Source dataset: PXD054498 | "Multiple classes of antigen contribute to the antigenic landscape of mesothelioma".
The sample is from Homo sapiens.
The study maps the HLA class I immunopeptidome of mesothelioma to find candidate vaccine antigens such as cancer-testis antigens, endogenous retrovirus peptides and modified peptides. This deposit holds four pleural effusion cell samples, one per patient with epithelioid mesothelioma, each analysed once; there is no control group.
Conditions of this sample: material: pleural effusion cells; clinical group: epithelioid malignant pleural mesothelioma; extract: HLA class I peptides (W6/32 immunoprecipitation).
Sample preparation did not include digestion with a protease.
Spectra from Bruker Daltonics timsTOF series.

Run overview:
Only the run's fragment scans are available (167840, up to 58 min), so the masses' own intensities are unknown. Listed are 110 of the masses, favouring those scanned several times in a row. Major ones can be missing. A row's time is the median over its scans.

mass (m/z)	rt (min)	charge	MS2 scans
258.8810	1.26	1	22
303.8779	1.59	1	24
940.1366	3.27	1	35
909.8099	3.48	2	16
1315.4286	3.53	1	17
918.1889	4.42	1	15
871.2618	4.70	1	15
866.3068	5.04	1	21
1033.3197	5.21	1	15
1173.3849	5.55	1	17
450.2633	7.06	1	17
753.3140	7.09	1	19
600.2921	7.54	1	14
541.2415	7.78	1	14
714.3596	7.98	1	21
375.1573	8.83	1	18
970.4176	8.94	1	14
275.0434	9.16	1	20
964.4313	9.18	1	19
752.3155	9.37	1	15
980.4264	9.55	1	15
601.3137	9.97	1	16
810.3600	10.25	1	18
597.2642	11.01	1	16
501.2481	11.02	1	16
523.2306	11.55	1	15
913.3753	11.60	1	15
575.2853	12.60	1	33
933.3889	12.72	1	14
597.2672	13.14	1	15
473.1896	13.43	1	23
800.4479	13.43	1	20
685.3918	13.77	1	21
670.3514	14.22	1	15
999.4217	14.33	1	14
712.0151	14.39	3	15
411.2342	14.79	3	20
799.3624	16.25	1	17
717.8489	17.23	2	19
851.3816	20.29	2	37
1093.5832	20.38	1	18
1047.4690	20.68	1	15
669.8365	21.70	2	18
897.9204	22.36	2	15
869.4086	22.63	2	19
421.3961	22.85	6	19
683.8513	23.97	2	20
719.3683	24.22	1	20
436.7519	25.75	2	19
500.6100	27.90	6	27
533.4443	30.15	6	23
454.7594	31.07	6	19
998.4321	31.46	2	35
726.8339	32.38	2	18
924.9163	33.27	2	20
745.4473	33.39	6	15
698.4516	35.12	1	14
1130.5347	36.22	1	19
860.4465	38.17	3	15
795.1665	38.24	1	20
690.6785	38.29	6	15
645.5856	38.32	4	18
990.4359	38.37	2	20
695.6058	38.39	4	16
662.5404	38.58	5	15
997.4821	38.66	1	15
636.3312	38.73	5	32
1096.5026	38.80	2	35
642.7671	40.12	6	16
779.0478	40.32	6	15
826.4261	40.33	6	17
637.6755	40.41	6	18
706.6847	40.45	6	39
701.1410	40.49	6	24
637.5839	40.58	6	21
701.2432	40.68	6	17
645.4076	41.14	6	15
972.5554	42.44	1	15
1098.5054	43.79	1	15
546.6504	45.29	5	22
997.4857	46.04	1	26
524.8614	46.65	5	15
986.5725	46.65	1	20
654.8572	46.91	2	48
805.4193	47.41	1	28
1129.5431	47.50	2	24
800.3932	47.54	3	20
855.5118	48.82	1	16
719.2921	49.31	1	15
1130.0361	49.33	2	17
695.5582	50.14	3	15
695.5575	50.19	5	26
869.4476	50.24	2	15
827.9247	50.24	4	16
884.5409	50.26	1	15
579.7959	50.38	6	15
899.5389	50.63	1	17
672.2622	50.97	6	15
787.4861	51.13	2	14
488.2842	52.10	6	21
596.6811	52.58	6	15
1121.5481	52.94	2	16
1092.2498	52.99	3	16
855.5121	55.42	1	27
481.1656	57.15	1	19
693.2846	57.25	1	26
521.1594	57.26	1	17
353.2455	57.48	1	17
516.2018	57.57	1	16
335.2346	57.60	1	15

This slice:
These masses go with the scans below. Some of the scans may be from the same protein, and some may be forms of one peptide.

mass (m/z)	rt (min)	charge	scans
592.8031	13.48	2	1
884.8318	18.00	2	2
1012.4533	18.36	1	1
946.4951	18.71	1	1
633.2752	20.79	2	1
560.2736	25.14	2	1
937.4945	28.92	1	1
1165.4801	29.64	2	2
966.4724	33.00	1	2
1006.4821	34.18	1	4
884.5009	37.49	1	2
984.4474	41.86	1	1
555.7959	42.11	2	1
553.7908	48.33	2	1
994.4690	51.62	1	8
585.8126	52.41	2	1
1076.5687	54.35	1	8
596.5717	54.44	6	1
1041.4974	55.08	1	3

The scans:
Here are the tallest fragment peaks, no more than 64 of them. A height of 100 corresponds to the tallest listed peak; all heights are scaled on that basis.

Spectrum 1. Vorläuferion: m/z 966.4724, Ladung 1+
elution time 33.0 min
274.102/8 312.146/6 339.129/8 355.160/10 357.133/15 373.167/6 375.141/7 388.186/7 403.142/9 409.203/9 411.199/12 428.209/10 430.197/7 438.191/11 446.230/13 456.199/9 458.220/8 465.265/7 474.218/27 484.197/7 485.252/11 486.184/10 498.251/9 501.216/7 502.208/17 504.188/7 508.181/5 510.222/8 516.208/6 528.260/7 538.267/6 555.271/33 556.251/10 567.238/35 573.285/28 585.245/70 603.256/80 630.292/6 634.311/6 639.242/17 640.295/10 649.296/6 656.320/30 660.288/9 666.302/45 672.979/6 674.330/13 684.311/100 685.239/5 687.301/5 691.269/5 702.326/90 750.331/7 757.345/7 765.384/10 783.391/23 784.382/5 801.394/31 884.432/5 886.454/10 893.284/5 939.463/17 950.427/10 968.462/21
Peak assignments:
- 465.265: y4
- 373.167: b4
- 502.208: b5
- 603.256: b6
- 702.326: b7
- 801.394: b8
- 355.160: b4-H2O
- 484.197: b5-H2O
- 585.245: b6-H2O
- 684.311: b7-H2O
- 474.218: a5
- 674.330: a7
- 274.102: internal SGE
- 375.141: internal SGET
Leading candidate: EVSGETVVF
Reliability: 0.99

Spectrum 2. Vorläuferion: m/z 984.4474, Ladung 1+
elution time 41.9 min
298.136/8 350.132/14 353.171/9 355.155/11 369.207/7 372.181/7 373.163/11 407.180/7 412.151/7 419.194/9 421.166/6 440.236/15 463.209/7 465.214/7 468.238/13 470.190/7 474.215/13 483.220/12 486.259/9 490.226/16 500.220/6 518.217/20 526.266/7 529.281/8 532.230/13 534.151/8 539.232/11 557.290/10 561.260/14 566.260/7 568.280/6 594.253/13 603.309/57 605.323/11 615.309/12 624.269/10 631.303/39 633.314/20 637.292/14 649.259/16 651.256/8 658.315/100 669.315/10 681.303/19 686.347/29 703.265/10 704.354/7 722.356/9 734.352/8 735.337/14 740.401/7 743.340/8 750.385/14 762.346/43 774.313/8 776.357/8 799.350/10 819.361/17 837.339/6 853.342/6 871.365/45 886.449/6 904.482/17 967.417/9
Peak assignments:
- 703.265: y6
- 774.313: y7
- 871.365: y8
- 468.238: b5
- 631.303: b6
- 762.346: b7
- 819.361: b8
- 853.342: y8-H2O
- 603.309: a6
- 734.352: a7
- 967.417: p-NH3
- 298.136: internal PAE
- 350.132: internal EGY
- 355.155: internal PAEG
- 421.166: internal AEGY
- 518.217: internal PAEGY
- 649.259: internal PAEGYM
Leading candidate: LPAEGYMGF
Reliability: 0.98

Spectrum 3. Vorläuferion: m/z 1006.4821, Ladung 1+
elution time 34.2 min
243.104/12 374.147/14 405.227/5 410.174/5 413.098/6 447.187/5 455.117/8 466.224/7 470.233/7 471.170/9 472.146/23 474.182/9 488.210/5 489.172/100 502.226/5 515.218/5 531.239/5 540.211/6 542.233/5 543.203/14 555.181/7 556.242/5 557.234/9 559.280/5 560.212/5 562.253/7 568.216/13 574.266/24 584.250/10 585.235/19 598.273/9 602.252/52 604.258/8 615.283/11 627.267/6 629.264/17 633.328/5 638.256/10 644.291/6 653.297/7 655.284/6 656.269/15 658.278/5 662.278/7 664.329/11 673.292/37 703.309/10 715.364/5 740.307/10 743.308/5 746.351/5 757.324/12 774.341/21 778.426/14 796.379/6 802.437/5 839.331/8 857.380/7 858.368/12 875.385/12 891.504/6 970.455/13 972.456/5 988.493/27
Peak assignments:
- 405.227: y4
- 633.328: y6
- 243.104: b2
- 374.147: b3
- 489.172: b4
- 602.252: b5
- 673.292: b6
- 774.341: b7
- 875.385: b8
- 471.170: b4-H2O
- 472.146: b4-NH3
- 584.250: b5-H2O
- 585.235: b5-NH3
- 655.284: b6-H2O
- 656.269: b6-NH3
- 757.324: b7-NH3
- 857.380: b8-H2O
- 858.368: b8-NH3
- 574.266: a5
- 746.351: a7
- 488.210: internal QMDI
Leading candidate: NQMDIATTL
Reliability: 0.99

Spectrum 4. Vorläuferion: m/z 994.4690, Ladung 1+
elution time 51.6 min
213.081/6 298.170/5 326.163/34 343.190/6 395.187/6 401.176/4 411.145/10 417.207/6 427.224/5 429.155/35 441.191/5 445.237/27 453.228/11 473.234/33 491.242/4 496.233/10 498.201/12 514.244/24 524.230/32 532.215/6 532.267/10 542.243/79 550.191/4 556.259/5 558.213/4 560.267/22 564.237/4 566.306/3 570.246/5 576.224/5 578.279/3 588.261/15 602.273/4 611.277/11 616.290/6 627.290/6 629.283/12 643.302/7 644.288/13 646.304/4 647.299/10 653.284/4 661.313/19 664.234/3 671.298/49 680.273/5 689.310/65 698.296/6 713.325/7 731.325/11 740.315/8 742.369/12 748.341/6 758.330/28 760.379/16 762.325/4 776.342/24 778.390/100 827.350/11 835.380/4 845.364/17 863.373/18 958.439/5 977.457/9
Peak assignments:
- 453.228: y4
- 566.306: y5
- 778.390: y7
- 429.155: b4
- 542.243: b5
- 689.310: b6
- 776.342: b7
- 863.373: b8
- 760.379: y7-H2O
- 411.145: b4-H2O
- 524.230: b5-H2O
- 671.298: b6-H2O
- 758.330: b7-H2O
- 845.364: b8-H2O
- 514.244: a5
- 661.313: a6
- 748.341: a7
- 835.380: a8
- 977.457: p-NH3
- 213.081: internal PD
- 326.163: internal PDL
- 473.234: internal PDLF
- 560.267: internal PDLFS
- 647.299: internal PDLFSS
Leading candidate: DTPDLFSSI
Reliability: 0.99

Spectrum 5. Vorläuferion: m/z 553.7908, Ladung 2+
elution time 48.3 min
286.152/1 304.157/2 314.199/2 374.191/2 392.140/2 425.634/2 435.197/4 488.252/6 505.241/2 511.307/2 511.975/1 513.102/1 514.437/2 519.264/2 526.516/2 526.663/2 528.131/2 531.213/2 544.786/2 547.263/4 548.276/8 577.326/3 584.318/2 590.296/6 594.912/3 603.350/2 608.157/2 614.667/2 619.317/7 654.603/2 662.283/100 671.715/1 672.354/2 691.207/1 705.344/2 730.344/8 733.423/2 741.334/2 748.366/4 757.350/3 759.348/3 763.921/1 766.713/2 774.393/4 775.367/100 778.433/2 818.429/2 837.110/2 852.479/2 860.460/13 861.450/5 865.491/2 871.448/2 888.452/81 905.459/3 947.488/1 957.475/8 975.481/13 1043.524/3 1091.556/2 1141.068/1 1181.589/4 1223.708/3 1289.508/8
Peak assignments:
- 547.263: b4
- 662.283: b5
- 775.367: b6
- 888.452: b7
- 975.481: b8
- 488.252: b8 2+
- 818.429: y7-H2O
- 757.350: b6-H2O
- 957.475: b8-H2O
- 519.264: a4
- 860.460: a7
- 947.488: a8
- 544.786: p-H2O 2+
- 392.140: internal FED
- 861.450: a7 iso1
Leading candidate: NRFEDILSL
Reliability: 0.98

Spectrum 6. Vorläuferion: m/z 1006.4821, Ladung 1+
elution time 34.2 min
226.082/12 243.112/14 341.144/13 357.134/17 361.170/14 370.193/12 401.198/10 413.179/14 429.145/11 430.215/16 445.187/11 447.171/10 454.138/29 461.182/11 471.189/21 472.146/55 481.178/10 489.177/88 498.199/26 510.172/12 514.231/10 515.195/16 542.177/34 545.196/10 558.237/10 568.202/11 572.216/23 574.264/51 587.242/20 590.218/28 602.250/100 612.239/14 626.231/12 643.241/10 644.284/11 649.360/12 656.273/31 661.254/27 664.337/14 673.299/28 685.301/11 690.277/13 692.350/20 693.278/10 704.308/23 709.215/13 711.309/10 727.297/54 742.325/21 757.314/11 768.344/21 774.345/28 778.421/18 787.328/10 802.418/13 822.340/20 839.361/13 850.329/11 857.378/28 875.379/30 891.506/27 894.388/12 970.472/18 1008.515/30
Same precursor as scan 3 and at about the same time. Recurring here: that scan's b4, b5, b6, b7 and b8.
Peak assignments:
- 243.112: b2
- 489.177: b4
- 602.250: b5
- 673.299: b6
- 774.345: b7
- 875.379: b8
- 472.146: b4-NH3
- 656.273: b6-NH3
- 757.314: b7-NH3
- 857.378: b8-H2O
- 461.182: a4
- 574.264: a5
- 401.198: internal DIAT
Leading candidate: NQMDIATTL
Reliability: 0.99

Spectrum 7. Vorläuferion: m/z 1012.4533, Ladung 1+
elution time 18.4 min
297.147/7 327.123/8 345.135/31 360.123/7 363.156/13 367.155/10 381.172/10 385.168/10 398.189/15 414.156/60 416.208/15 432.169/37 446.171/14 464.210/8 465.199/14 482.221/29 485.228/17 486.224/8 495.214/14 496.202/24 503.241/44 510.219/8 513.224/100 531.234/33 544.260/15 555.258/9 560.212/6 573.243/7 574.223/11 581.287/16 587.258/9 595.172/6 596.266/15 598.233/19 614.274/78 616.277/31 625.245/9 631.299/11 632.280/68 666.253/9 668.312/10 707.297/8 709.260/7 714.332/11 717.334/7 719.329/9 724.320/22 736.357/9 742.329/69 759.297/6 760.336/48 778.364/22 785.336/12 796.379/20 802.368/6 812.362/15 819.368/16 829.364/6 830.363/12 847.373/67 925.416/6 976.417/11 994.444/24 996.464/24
Peak assignments:
- 381.172: y3
- 482.221: y4
- 581.287: y5
- 668.312: y6
- 796.379: y7
- 925.416: y8
- 345.135: b3
- 432.169: b4
- 531.234: b5
- 632.280: b6
- 760.336: b7
- 847.373: b8
- 363.156: y3-H2O
- 464.210: y4-H2O
- 465.199: y4-NH3
- 778.364: y7-H2O
- 414.156: b4-H2O
- 513.224: b5-H2O
- 614.274: b6-H2O
- 742.329: b7-H2O
- 829.364: b8-H2O
- 503.241: a5
- 819.368: a8
- 994.444: p-H2O
- 416.208: internal QSVT
Leading candidate: SEQSVTQSF
Reliability: 0.99

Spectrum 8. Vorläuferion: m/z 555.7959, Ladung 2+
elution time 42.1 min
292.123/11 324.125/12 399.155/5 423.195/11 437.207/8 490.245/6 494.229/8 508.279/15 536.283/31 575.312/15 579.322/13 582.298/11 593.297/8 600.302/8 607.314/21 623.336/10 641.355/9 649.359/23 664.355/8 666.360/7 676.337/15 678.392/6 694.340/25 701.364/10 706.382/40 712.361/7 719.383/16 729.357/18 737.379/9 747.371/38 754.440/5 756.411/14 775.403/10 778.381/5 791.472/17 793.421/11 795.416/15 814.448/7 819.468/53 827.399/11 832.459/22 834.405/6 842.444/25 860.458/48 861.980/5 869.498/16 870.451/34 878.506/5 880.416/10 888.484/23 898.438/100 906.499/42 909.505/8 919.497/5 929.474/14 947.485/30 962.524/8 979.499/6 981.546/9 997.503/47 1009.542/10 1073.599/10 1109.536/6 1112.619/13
Peak assignments:
- 292.123: y2
- 575.312: y5
- 712.361: y6
- 827.399: y7
- 898.438: y8
- 997.503: y9
- 536.283: b5
- 649.359: b6
- 706.382: b7
- 819.468: b8
- 906.499: b9
- 880.416: y8-H2O
- 979.499: y9-H2O
- 490.245: y9-H2O 2+
- 888.484: b9-H2O
- 508.279: a5
- 678.392: a7
- 791.472: a8
- 878.506: a9
- 324.125: internal ADH
- 423.195: internal VADH
- 437.207: internal ADHL
Leading candidate: IVADHLGLSW
Reliability: 0.99
Probably co-isolated: ELIERIPEL (2+, m/z 556.32): b5 641.355, b6 754.440, y6 756.411, y7 869.498

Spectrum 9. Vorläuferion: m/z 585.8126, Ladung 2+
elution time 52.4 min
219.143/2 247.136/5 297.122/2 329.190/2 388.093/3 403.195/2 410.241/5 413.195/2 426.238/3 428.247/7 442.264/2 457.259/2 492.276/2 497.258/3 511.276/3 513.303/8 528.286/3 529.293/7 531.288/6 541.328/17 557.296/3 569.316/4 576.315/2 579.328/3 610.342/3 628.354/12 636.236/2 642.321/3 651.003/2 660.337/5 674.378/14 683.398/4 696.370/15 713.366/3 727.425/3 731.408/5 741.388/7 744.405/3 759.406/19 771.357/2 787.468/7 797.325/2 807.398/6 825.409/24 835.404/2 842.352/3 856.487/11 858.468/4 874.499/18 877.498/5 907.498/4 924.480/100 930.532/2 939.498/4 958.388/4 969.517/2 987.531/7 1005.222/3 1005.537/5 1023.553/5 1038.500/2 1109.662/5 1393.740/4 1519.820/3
Peak assignments:
- 297.122: y2
- 696.370: y6
- 825.409: y7
- 924.480: y8
- 1023.553: y9
- 247.136: b2
- 674.378: b6
- 787.468: b7
- 874.499: b8
- 1005.537: b9
- 807.398: y7-H2O
- 329.190: b6-NH3 2+
- 856.487: b8-H2O
- 987.531: b9-H2O
- 219.143: a2
- 403.195: internal ALSM
- 428.247: internal VEKA
- 442.264: internal EKAL
Leading candidate: FVVEKALSMF
Reliability: 0.99

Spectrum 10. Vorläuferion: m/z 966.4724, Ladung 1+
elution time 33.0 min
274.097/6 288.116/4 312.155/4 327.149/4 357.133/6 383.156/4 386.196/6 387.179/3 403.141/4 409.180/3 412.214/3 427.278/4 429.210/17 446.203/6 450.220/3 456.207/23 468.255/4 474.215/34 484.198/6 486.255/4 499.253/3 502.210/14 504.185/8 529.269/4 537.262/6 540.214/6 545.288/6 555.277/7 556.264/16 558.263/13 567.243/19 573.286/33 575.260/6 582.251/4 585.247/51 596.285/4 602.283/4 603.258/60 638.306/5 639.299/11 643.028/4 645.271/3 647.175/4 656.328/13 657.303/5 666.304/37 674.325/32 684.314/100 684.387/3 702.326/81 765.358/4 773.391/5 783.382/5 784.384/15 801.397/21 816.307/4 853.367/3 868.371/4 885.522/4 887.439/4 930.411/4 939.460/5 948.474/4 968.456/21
Same precursor as scan 1 and at about the same time. The peaks in common include scan 1's b5, b6, b7 and b8.
Peak assignments:
- 502.210: b5
- 603.258: b6
- 702.326: b7
- 801.397: b8
- 484.198: b5-H2O
- 585.247: b6-H2O
- 684.314: b7-H2O
- 783.382: b8-H2O
- 474.215: a5
- 575.260: a6
- 948.474: p-H2O
- 288.116: internal GET
Leading candidate: EVSGETVVF
Reliability: 0.90
Other possibilities: ITTDDGVVF, 0.10
More than one peptide fits the precursor and some of the fragments.

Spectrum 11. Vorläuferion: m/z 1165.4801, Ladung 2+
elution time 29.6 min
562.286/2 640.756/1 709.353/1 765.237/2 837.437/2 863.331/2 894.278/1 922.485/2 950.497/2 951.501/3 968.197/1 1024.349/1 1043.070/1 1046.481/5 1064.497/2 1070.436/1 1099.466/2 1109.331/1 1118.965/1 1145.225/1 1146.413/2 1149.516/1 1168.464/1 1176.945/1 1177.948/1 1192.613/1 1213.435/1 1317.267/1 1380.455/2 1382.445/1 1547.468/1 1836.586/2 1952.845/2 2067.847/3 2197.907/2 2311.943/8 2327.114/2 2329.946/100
Peak assignments:
- 765.237: y6
- 894.278: y7
- 1380.455: y11
- 562.286: b4
- 709.353: b5
- 837.437: b6
- 950.497: b7
- 1192.613: b9
- 1952.845: b15
- 2067.847: b16
- 2329.946: p
Leading candidate: ELRYFQINQDEEEEEDED
Reliability: 0.90

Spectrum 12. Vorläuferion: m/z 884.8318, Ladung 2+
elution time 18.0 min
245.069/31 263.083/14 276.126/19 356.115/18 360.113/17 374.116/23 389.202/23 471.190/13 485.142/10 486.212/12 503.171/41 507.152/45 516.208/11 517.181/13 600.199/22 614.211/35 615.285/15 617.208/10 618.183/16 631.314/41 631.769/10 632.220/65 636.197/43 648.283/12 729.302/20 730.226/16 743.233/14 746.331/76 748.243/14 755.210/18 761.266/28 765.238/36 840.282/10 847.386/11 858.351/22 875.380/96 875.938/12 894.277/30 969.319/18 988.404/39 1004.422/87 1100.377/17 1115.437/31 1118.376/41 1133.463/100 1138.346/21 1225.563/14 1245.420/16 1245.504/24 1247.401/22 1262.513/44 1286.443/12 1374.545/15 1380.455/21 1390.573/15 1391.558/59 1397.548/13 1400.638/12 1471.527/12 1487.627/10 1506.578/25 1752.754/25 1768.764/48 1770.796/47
Against scan 11, the neutral mass is about 561.30 Da lighter. The peaks in common include that scan's y6, y7 and y11. Shifted by that mass: that scan's b9 to 631.314 (b5 here), b15 to 1391.558 (b11 here), b16 to 1506.578 (b12 here).
Peak assignments:
- 263.083: y2
- 507.152: y4
- 636.197: y5
- 765.238: y6
- 894.277: y7
- 1138.346: y9
- 1380.455: y11
- 276.126: b2
- 631.314: b5
- 746.331: b6
- 875.380: b7
- 1004.422: b8
- 1133.463: b9
- 1262.513: b10
- 1391.558: b11
- 1506.578: b12
- 245.069: y2-H2O
- 618.183: y5-H2O
- 729.302: b6-NH3
- 858.351: b7-NH3
- 1115.437: b9-H2O
- 1245.504: b10-NH3
- 1374.545: b11-NH3
- 847.386: a7
- 374.116: internal DEE
- 517.181: internal EEEE
Leading candidate: FQINQDEEEEEDED
Reliability: 0.99

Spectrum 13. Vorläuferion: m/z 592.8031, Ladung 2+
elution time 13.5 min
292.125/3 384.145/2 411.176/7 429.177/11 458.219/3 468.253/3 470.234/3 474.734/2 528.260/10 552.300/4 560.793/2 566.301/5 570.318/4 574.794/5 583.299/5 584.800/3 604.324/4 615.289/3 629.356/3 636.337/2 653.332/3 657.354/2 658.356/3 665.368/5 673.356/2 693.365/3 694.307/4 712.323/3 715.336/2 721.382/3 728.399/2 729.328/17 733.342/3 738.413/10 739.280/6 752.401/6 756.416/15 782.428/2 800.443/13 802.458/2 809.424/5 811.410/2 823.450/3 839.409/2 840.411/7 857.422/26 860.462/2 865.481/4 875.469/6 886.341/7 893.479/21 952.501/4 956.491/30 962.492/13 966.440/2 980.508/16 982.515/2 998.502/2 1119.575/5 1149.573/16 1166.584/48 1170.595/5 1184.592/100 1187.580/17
Peak assignments:
- 292.125: y2
- 429.177: y3
- 528.260: y4
- 615.289: y5
- 729.328: y6
- 857.422: y7
- 956.491: y8
- 570.318: b5
- 657.354: b6
- 756.416: b7
- 893.479: b8
- 980.508: b9
- 411.176: y3-H2O
- 839.409: y7-H2O
- 840.411: y7-NH3
- 470.234: y8-NH3 2+
- 552.300: b5-H2O
- 738.413: b7-H2O
- 875.469: b8-H2O
- 962.492: b9-H2O
- 629.356: a6
- 865.481: a8
- 1184.592: p
Leading candidate: EVVKNSVHSW
Reliability: 0.99

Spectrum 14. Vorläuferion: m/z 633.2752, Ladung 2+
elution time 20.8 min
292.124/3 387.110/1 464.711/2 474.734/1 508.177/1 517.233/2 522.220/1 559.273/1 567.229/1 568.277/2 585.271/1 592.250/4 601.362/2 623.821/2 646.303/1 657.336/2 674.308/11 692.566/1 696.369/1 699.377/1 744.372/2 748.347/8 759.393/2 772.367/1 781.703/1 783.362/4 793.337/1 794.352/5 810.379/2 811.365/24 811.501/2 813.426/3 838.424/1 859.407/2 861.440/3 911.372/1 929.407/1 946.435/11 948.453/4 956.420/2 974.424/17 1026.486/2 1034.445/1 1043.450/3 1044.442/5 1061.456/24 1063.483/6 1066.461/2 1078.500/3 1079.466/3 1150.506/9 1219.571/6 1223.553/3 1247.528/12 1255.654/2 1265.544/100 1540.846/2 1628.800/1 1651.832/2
Peak assignments:
- 292.124: y2
- 592.250: y4
- 748.347: y5
- 861.440: y6
- 948.453: y7
- 474.734: y7 2+
- 1063.483: y8
- 1150.506: y9
- 674.308: b6
- 811.365: b7
- 974.424: b8
- 1061.456: b9
- 387.110: b4-H2O
- 793.337: b7-H2O
- 794.352: b7-NH3
- 956.420: b8-H2O
- 1043.450: b9-H2O
- 1044.442: b9-NH3
- 522.220: b9-H2O 2+
- 646.303: a6
- 783.362: a7
- 946.435: a8
- 1265.544: p
Leading candidate: DSDSLRHYSW
Reliability: 0.99

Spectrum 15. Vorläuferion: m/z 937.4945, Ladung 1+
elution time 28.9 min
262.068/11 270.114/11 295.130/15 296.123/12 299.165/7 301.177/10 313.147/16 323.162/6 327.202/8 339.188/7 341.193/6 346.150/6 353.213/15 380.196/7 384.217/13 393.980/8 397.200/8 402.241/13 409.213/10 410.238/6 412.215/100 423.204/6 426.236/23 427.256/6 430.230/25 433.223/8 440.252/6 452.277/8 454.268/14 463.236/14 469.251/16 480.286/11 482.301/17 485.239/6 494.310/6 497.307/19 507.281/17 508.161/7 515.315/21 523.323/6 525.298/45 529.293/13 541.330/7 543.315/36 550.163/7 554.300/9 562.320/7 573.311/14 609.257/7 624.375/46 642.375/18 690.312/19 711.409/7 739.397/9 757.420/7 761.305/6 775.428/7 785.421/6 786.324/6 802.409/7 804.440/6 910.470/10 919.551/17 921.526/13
Peak assignments:
- 296.123: y2
- 430.230: b5
- 543.315: b6
- 642.375: b7
- 313.147: b4-H2O
- 412.215: b5-H2O
- 525.298: b6-H2O
- 624.375: b7-H2O
- 739.397: b8-NH3
- 402.241: a5
- 515.315: a6
- 327.202: internal LVN
Leading candidate: AATSVLVNY
Reliability: 0.90

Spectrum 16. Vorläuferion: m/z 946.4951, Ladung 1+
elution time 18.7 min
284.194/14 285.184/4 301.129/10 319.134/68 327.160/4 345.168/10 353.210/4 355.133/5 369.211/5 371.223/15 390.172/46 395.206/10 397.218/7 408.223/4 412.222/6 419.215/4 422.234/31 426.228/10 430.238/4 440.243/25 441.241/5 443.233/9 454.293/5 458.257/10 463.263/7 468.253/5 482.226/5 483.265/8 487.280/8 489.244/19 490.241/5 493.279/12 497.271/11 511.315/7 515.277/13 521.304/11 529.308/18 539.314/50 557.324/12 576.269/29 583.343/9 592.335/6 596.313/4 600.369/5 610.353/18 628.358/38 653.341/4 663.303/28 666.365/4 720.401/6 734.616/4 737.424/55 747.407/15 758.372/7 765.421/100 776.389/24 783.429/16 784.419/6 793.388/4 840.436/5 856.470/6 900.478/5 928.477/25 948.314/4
Peak assignments:
- 319.134: y2
- 390.172: y3
- 489.244: y4
- 576.269: y5
- 663.303: y6
- 776.389: y7
- 284.194: b3
- 371.223: b4
- 458.257: b5
- 557.324: b6
- 628.358: b7
- 765.421: b8
- 301.129: y2-H2O
- 758.372: y7-H2O
- 353.210: b4-H2O
- 440.243: b5-H2O
- 539.314: b6-H2O
- 610.353: b7-H2O
- 747.407: b8-H2O
- 600.369: a7
- 737.424: a8
- 928.477: p-H2O
- 345.168: internal SSVA
- 395.206: internal SVAH
- 441.241: b5-H2O iso1
- 490.241: y4 iso1
Leading candidate: AVISSVAHY
Reliability: 0.99

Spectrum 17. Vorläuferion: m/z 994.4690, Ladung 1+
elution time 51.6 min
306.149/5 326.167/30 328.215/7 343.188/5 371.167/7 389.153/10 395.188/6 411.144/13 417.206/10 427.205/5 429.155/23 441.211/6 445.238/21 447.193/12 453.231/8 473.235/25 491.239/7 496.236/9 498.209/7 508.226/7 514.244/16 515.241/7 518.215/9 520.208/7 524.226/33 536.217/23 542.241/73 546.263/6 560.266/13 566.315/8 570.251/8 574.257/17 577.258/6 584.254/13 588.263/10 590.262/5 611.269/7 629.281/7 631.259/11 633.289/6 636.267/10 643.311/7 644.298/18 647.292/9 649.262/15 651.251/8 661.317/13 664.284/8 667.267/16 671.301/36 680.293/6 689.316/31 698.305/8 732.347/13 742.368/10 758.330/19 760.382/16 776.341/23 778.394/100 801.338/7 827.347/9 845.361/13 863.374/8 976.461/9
The same precursor as scan 4 and at about the same time. Shared peaks include scan 4's b4, b5, b6, b7, b8, y4, y5 and y7.
Peak assignments:
- 453.231: y4
- 566.315: y5
- 778.394: y7
- 429.155: b4
- 542.241: b5
- 689.316: b6
- 776.341: b7
- 863.374: b8
- 760.382: y7-H2O
- 411.144: b4-H2O
- 671.301: b6-H2O
- 758.330: b7-H2O
- 845.361: b8-H2O
- 514.244: a5
- 661.317: a6
- 976.461: p-H2O
- 326.167: internal PDL
- 473.235: internal PDLF
- 560.266: internal PDLFS
- 647.292: internal PDLFSS
- 515.241: a5 iso1
Leading candidate: DTPDLFSSI
Reliability: 0.99

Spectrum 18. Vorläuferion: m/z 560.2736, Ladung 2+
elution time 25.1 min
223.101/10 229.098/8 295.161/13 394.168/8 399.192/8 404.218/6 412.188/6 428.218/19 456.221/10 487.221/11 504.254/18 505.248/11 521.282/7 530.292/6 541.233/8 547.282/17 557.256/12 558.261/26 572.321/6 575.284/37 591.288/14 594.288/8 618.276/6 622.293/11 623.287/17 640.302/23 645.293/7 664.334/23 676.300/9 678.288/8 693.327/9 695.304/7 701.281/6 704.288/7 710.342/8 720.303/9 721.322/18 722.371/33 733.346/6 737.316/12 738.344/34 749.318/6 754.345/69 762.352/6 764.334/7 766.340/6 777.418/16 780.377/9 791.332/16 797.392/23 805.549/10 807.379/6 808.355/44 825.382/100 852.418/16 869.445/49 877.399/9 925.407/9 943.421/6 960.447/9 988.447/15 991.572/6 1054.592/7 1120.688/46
Peak assignments:
- 295.161: y2
- 594.288: y5
- 722.371: y6
- 869.445: y7
- 640.302: b5
- 754.345: b6
- 825.382: b7
- 988.447: b8
- 852.418: y7-NH3
- 622.293: b5-H2O
- 623.287: b5-NH3
- 737.316: b6-NH3
- 807.379: b7-H2O
- 808.355: b7-NH3
- 223.101: a2
- 797.392: a7
- 960.447: a8
- 428.218: internal KNNA
- 504.254: internal FKNN
Leading candidate: SYFKNNAYL
Reliability: 0.99

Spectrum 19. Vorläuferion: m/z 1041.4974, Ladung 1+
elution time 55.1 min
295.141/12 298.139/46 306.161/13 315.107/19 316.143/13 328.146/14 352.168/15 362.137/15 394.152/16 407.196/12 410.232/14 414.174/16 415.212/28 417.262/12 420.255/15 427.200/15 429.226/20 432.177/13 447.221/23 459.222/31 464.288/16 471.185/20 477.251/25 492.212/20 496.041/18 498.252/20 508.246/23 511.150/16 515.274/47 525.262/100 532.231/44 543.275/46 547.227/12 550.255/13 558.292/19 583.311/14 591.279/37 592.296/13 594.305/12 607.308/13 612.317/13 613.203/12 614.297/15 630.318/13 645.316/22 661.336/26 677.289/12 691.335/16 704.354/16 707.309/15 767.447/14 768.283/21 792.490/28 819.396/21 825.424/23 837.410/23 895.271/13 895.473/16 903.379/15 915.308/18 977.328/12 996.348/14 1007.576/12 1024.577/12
Peak assignments:
- 352.168: y2
- 612.317: y4
- 825.424: y7
- 316.143: b3
- 543.275: b6
- 837.410: b8
- 594.305: y4-H2O
- 525.262: b6-H2O
- 819.396: b8-H2O
- 515.274: a6
Leading candidate: SEVGGLFFW
Reliability: 0.99

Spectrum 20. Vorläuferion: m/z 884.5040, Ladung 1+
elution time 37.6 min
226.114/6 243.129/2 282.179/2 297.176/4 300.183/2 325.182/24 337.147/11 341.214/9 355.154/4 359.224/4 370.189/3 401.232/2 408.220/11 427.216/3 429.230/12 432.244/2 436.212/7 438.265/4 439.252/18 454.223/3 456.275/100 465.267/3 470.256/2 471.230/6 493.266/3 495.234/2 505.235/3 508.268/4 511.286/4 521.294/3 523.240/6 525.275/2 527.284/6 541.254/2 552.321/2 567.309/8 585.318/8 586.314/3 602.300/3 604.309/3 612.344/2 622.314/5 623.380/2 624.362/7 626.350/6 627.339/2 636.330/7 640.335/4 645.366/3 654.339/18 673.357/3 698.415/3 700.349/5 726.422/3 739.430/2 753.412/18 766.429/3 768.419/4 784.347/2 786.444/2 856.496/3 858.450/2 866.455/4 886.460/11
Peak assignments:
- 359.224: y3
- 456.275: y4
- 585.318: y5
- 698.415: y6
- 300.183: b3
- 429.230: b4
- 654.339: b6
- 753.412: b7
- 341.214: y3-H2O
- 438.265: y4-H2O
- 439.252: y4-NH3
- 567.309: y5-H2O
- 508.268: b5-H2O
- 636.330: b6-H2O
- 401.232: a4
- 626.350: a6
- 226.114: internal PQ
- 243.129: internal LE
- 325.182: internal PQV
- 337.147: internal EPQ-H2O
- 355.154: internal EPQ
- 454.223: internal EPQV
- 586.314: y5 iso1
Leading candidate: SVLEPQVL
Reliability: 0.95

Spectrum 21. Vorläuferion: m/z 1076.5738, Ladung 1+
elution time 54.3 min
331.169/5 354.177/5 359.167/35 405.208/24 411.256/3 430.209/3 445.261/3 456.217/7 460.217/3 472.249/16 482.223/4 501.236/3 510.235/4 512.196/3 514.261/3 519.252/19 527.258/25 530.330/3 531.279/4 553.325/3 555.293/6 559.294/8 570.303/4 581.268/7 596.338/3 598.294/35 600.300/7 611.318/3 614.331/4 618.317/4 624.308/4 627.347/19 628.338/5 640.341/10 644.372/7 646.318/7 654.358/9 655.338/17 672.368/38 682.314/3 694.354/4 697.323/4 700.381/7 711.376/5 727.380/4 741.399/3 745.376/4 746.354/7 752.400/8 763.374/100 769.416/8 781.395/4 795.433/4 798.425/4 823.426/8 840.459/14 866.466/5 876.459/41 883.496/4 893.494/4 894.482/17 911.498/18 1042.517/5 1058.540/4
Peak assignments:
- 405.208: y4
- 519.252: y5
- 763.374: y7
- 876.459: y8
- 411.256: b4
- 672.368: b6
- 769.416: b7
- 840.459: b8
- 911.498: b9
- 746.354: y7-NH3
- 654.358: b6-H2O
- 655.338: b6-NH3
- 752.400: b7-NH3
- 823.426: b8-NH3
- 893.494: b9-H2O
- 894.482: b9-NH3
- 644.372: a6
- 883.496: a9
- 354.177: internal NPAA
- 359.167: internal PFN
- 430.209: internal FNPA
- 456.217: internal PFNP
- 472.249: internal LPFN
- 527.258: internal PFNPA
- 598.294: internal PFNPAA
Leading candidate: TVLPFNPAAF
Reliability: 0.99

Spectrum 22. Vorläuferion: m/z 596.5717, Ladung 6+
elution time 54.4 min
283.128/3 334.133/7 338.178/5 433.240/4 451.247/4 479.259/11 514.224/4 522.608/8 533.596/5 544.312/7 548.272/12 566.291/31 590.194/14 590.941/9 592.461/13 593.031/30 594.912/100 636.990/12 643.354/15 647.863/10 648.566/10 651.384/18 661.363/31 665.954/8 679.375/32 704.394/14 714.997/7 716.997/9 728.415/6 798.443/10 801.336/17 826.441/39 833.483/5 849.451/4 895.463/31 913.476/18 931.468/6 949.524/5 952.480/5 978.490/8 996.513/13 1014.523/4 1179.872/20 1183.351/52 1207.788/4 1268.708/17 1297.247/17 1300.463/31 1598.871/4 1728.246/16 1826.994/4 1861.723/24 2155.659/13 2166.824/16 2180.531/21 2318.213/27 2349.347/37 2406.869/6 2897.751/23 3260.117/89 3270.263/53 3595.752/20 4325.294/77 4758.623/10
Peak assignments: nothing assigned
Leading candidate: unknown

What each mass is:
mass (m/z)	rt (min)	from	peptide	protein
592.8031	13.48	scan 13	EVVKNSVHSW	FANCI
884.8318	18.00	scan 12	FQINQDEEEEEDED	RPL22
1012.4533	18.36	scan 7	SEQSVTQSF	GIMAP8
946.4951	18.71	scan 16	AVISSVAHY	RNF139
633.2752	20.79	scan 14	DSDSLRHYSW	ANK3
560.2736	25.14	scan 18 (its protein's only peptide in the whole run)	SYFKNNAYL	DARS1 (rests on one peptide)
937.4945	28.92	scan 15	AATSVLVNY	RNF139
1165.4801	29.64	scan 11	ELRYFQINQDEEEEEDED	RPL22
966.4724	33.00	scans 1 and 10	EVSGETVVF	ECPAS
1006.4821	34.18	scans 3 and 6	NQMDIATTL	ANK3
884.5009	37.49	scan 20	SVLEPQVL	ECPAS
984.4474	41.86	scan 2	LPAEGYMGF	ANK3
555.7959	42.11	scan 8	IVADHLGLSW	ANK3
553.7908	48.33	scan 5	NRFEDILSL	FANCI
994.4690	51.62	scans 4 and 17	DTPDLFSSI	GIMAP8
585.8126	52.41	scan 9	FVVEKALSMF	FANCI
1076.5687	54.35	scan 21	TVLPFNPAAF	ECPAS
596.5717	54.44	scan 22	unlabelled	-
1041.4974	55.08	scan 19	SEVGGLFFW	RCC2

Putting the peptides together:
- Scans 1, 10, 20 and 21: 3 peptides of Proteasome adapter and scaffold protein ECM29 (ECPAS, Q5VYK3). These scans cover residues 583-592, 1041-1049 and 1305-1312 of its 1845 residues.
- Scans 2, 3, 6, 8 and 14: 4 peptides of Ankyrin-3 (ANK3, Q12955). These scans cover residues 642-650, 897-905, 956-965 and 4096-4105 of its 4377 residues.
- Scans 4, 7 and 17: 2 peptides of GTPase IMAP family member 8 (GIMAP8, Q8ND71). These scans cover residues 65-73 and 278-286 of its 665 residues.
- Scans 5, 9 and 13: 3 peptides of Fanconi anemia group I protein (FANCI, Q9NVI1). These scans cover residues 193-202, 366-375 and 766-774 of its 1328 residues.
- Scans 11 and 12: 2 peptides of Large ribosomal subunit protein eL22 (RPL22, P35268). These scans cover residues 111-128 of its 128 residues.
- Scans 15 and 16: 2 peptides of E3 ubiquitin-protein ligase RNF139 (RNF139, Q8WU17). These scans cover residues 89-97 and 296-304 of its 664 residues.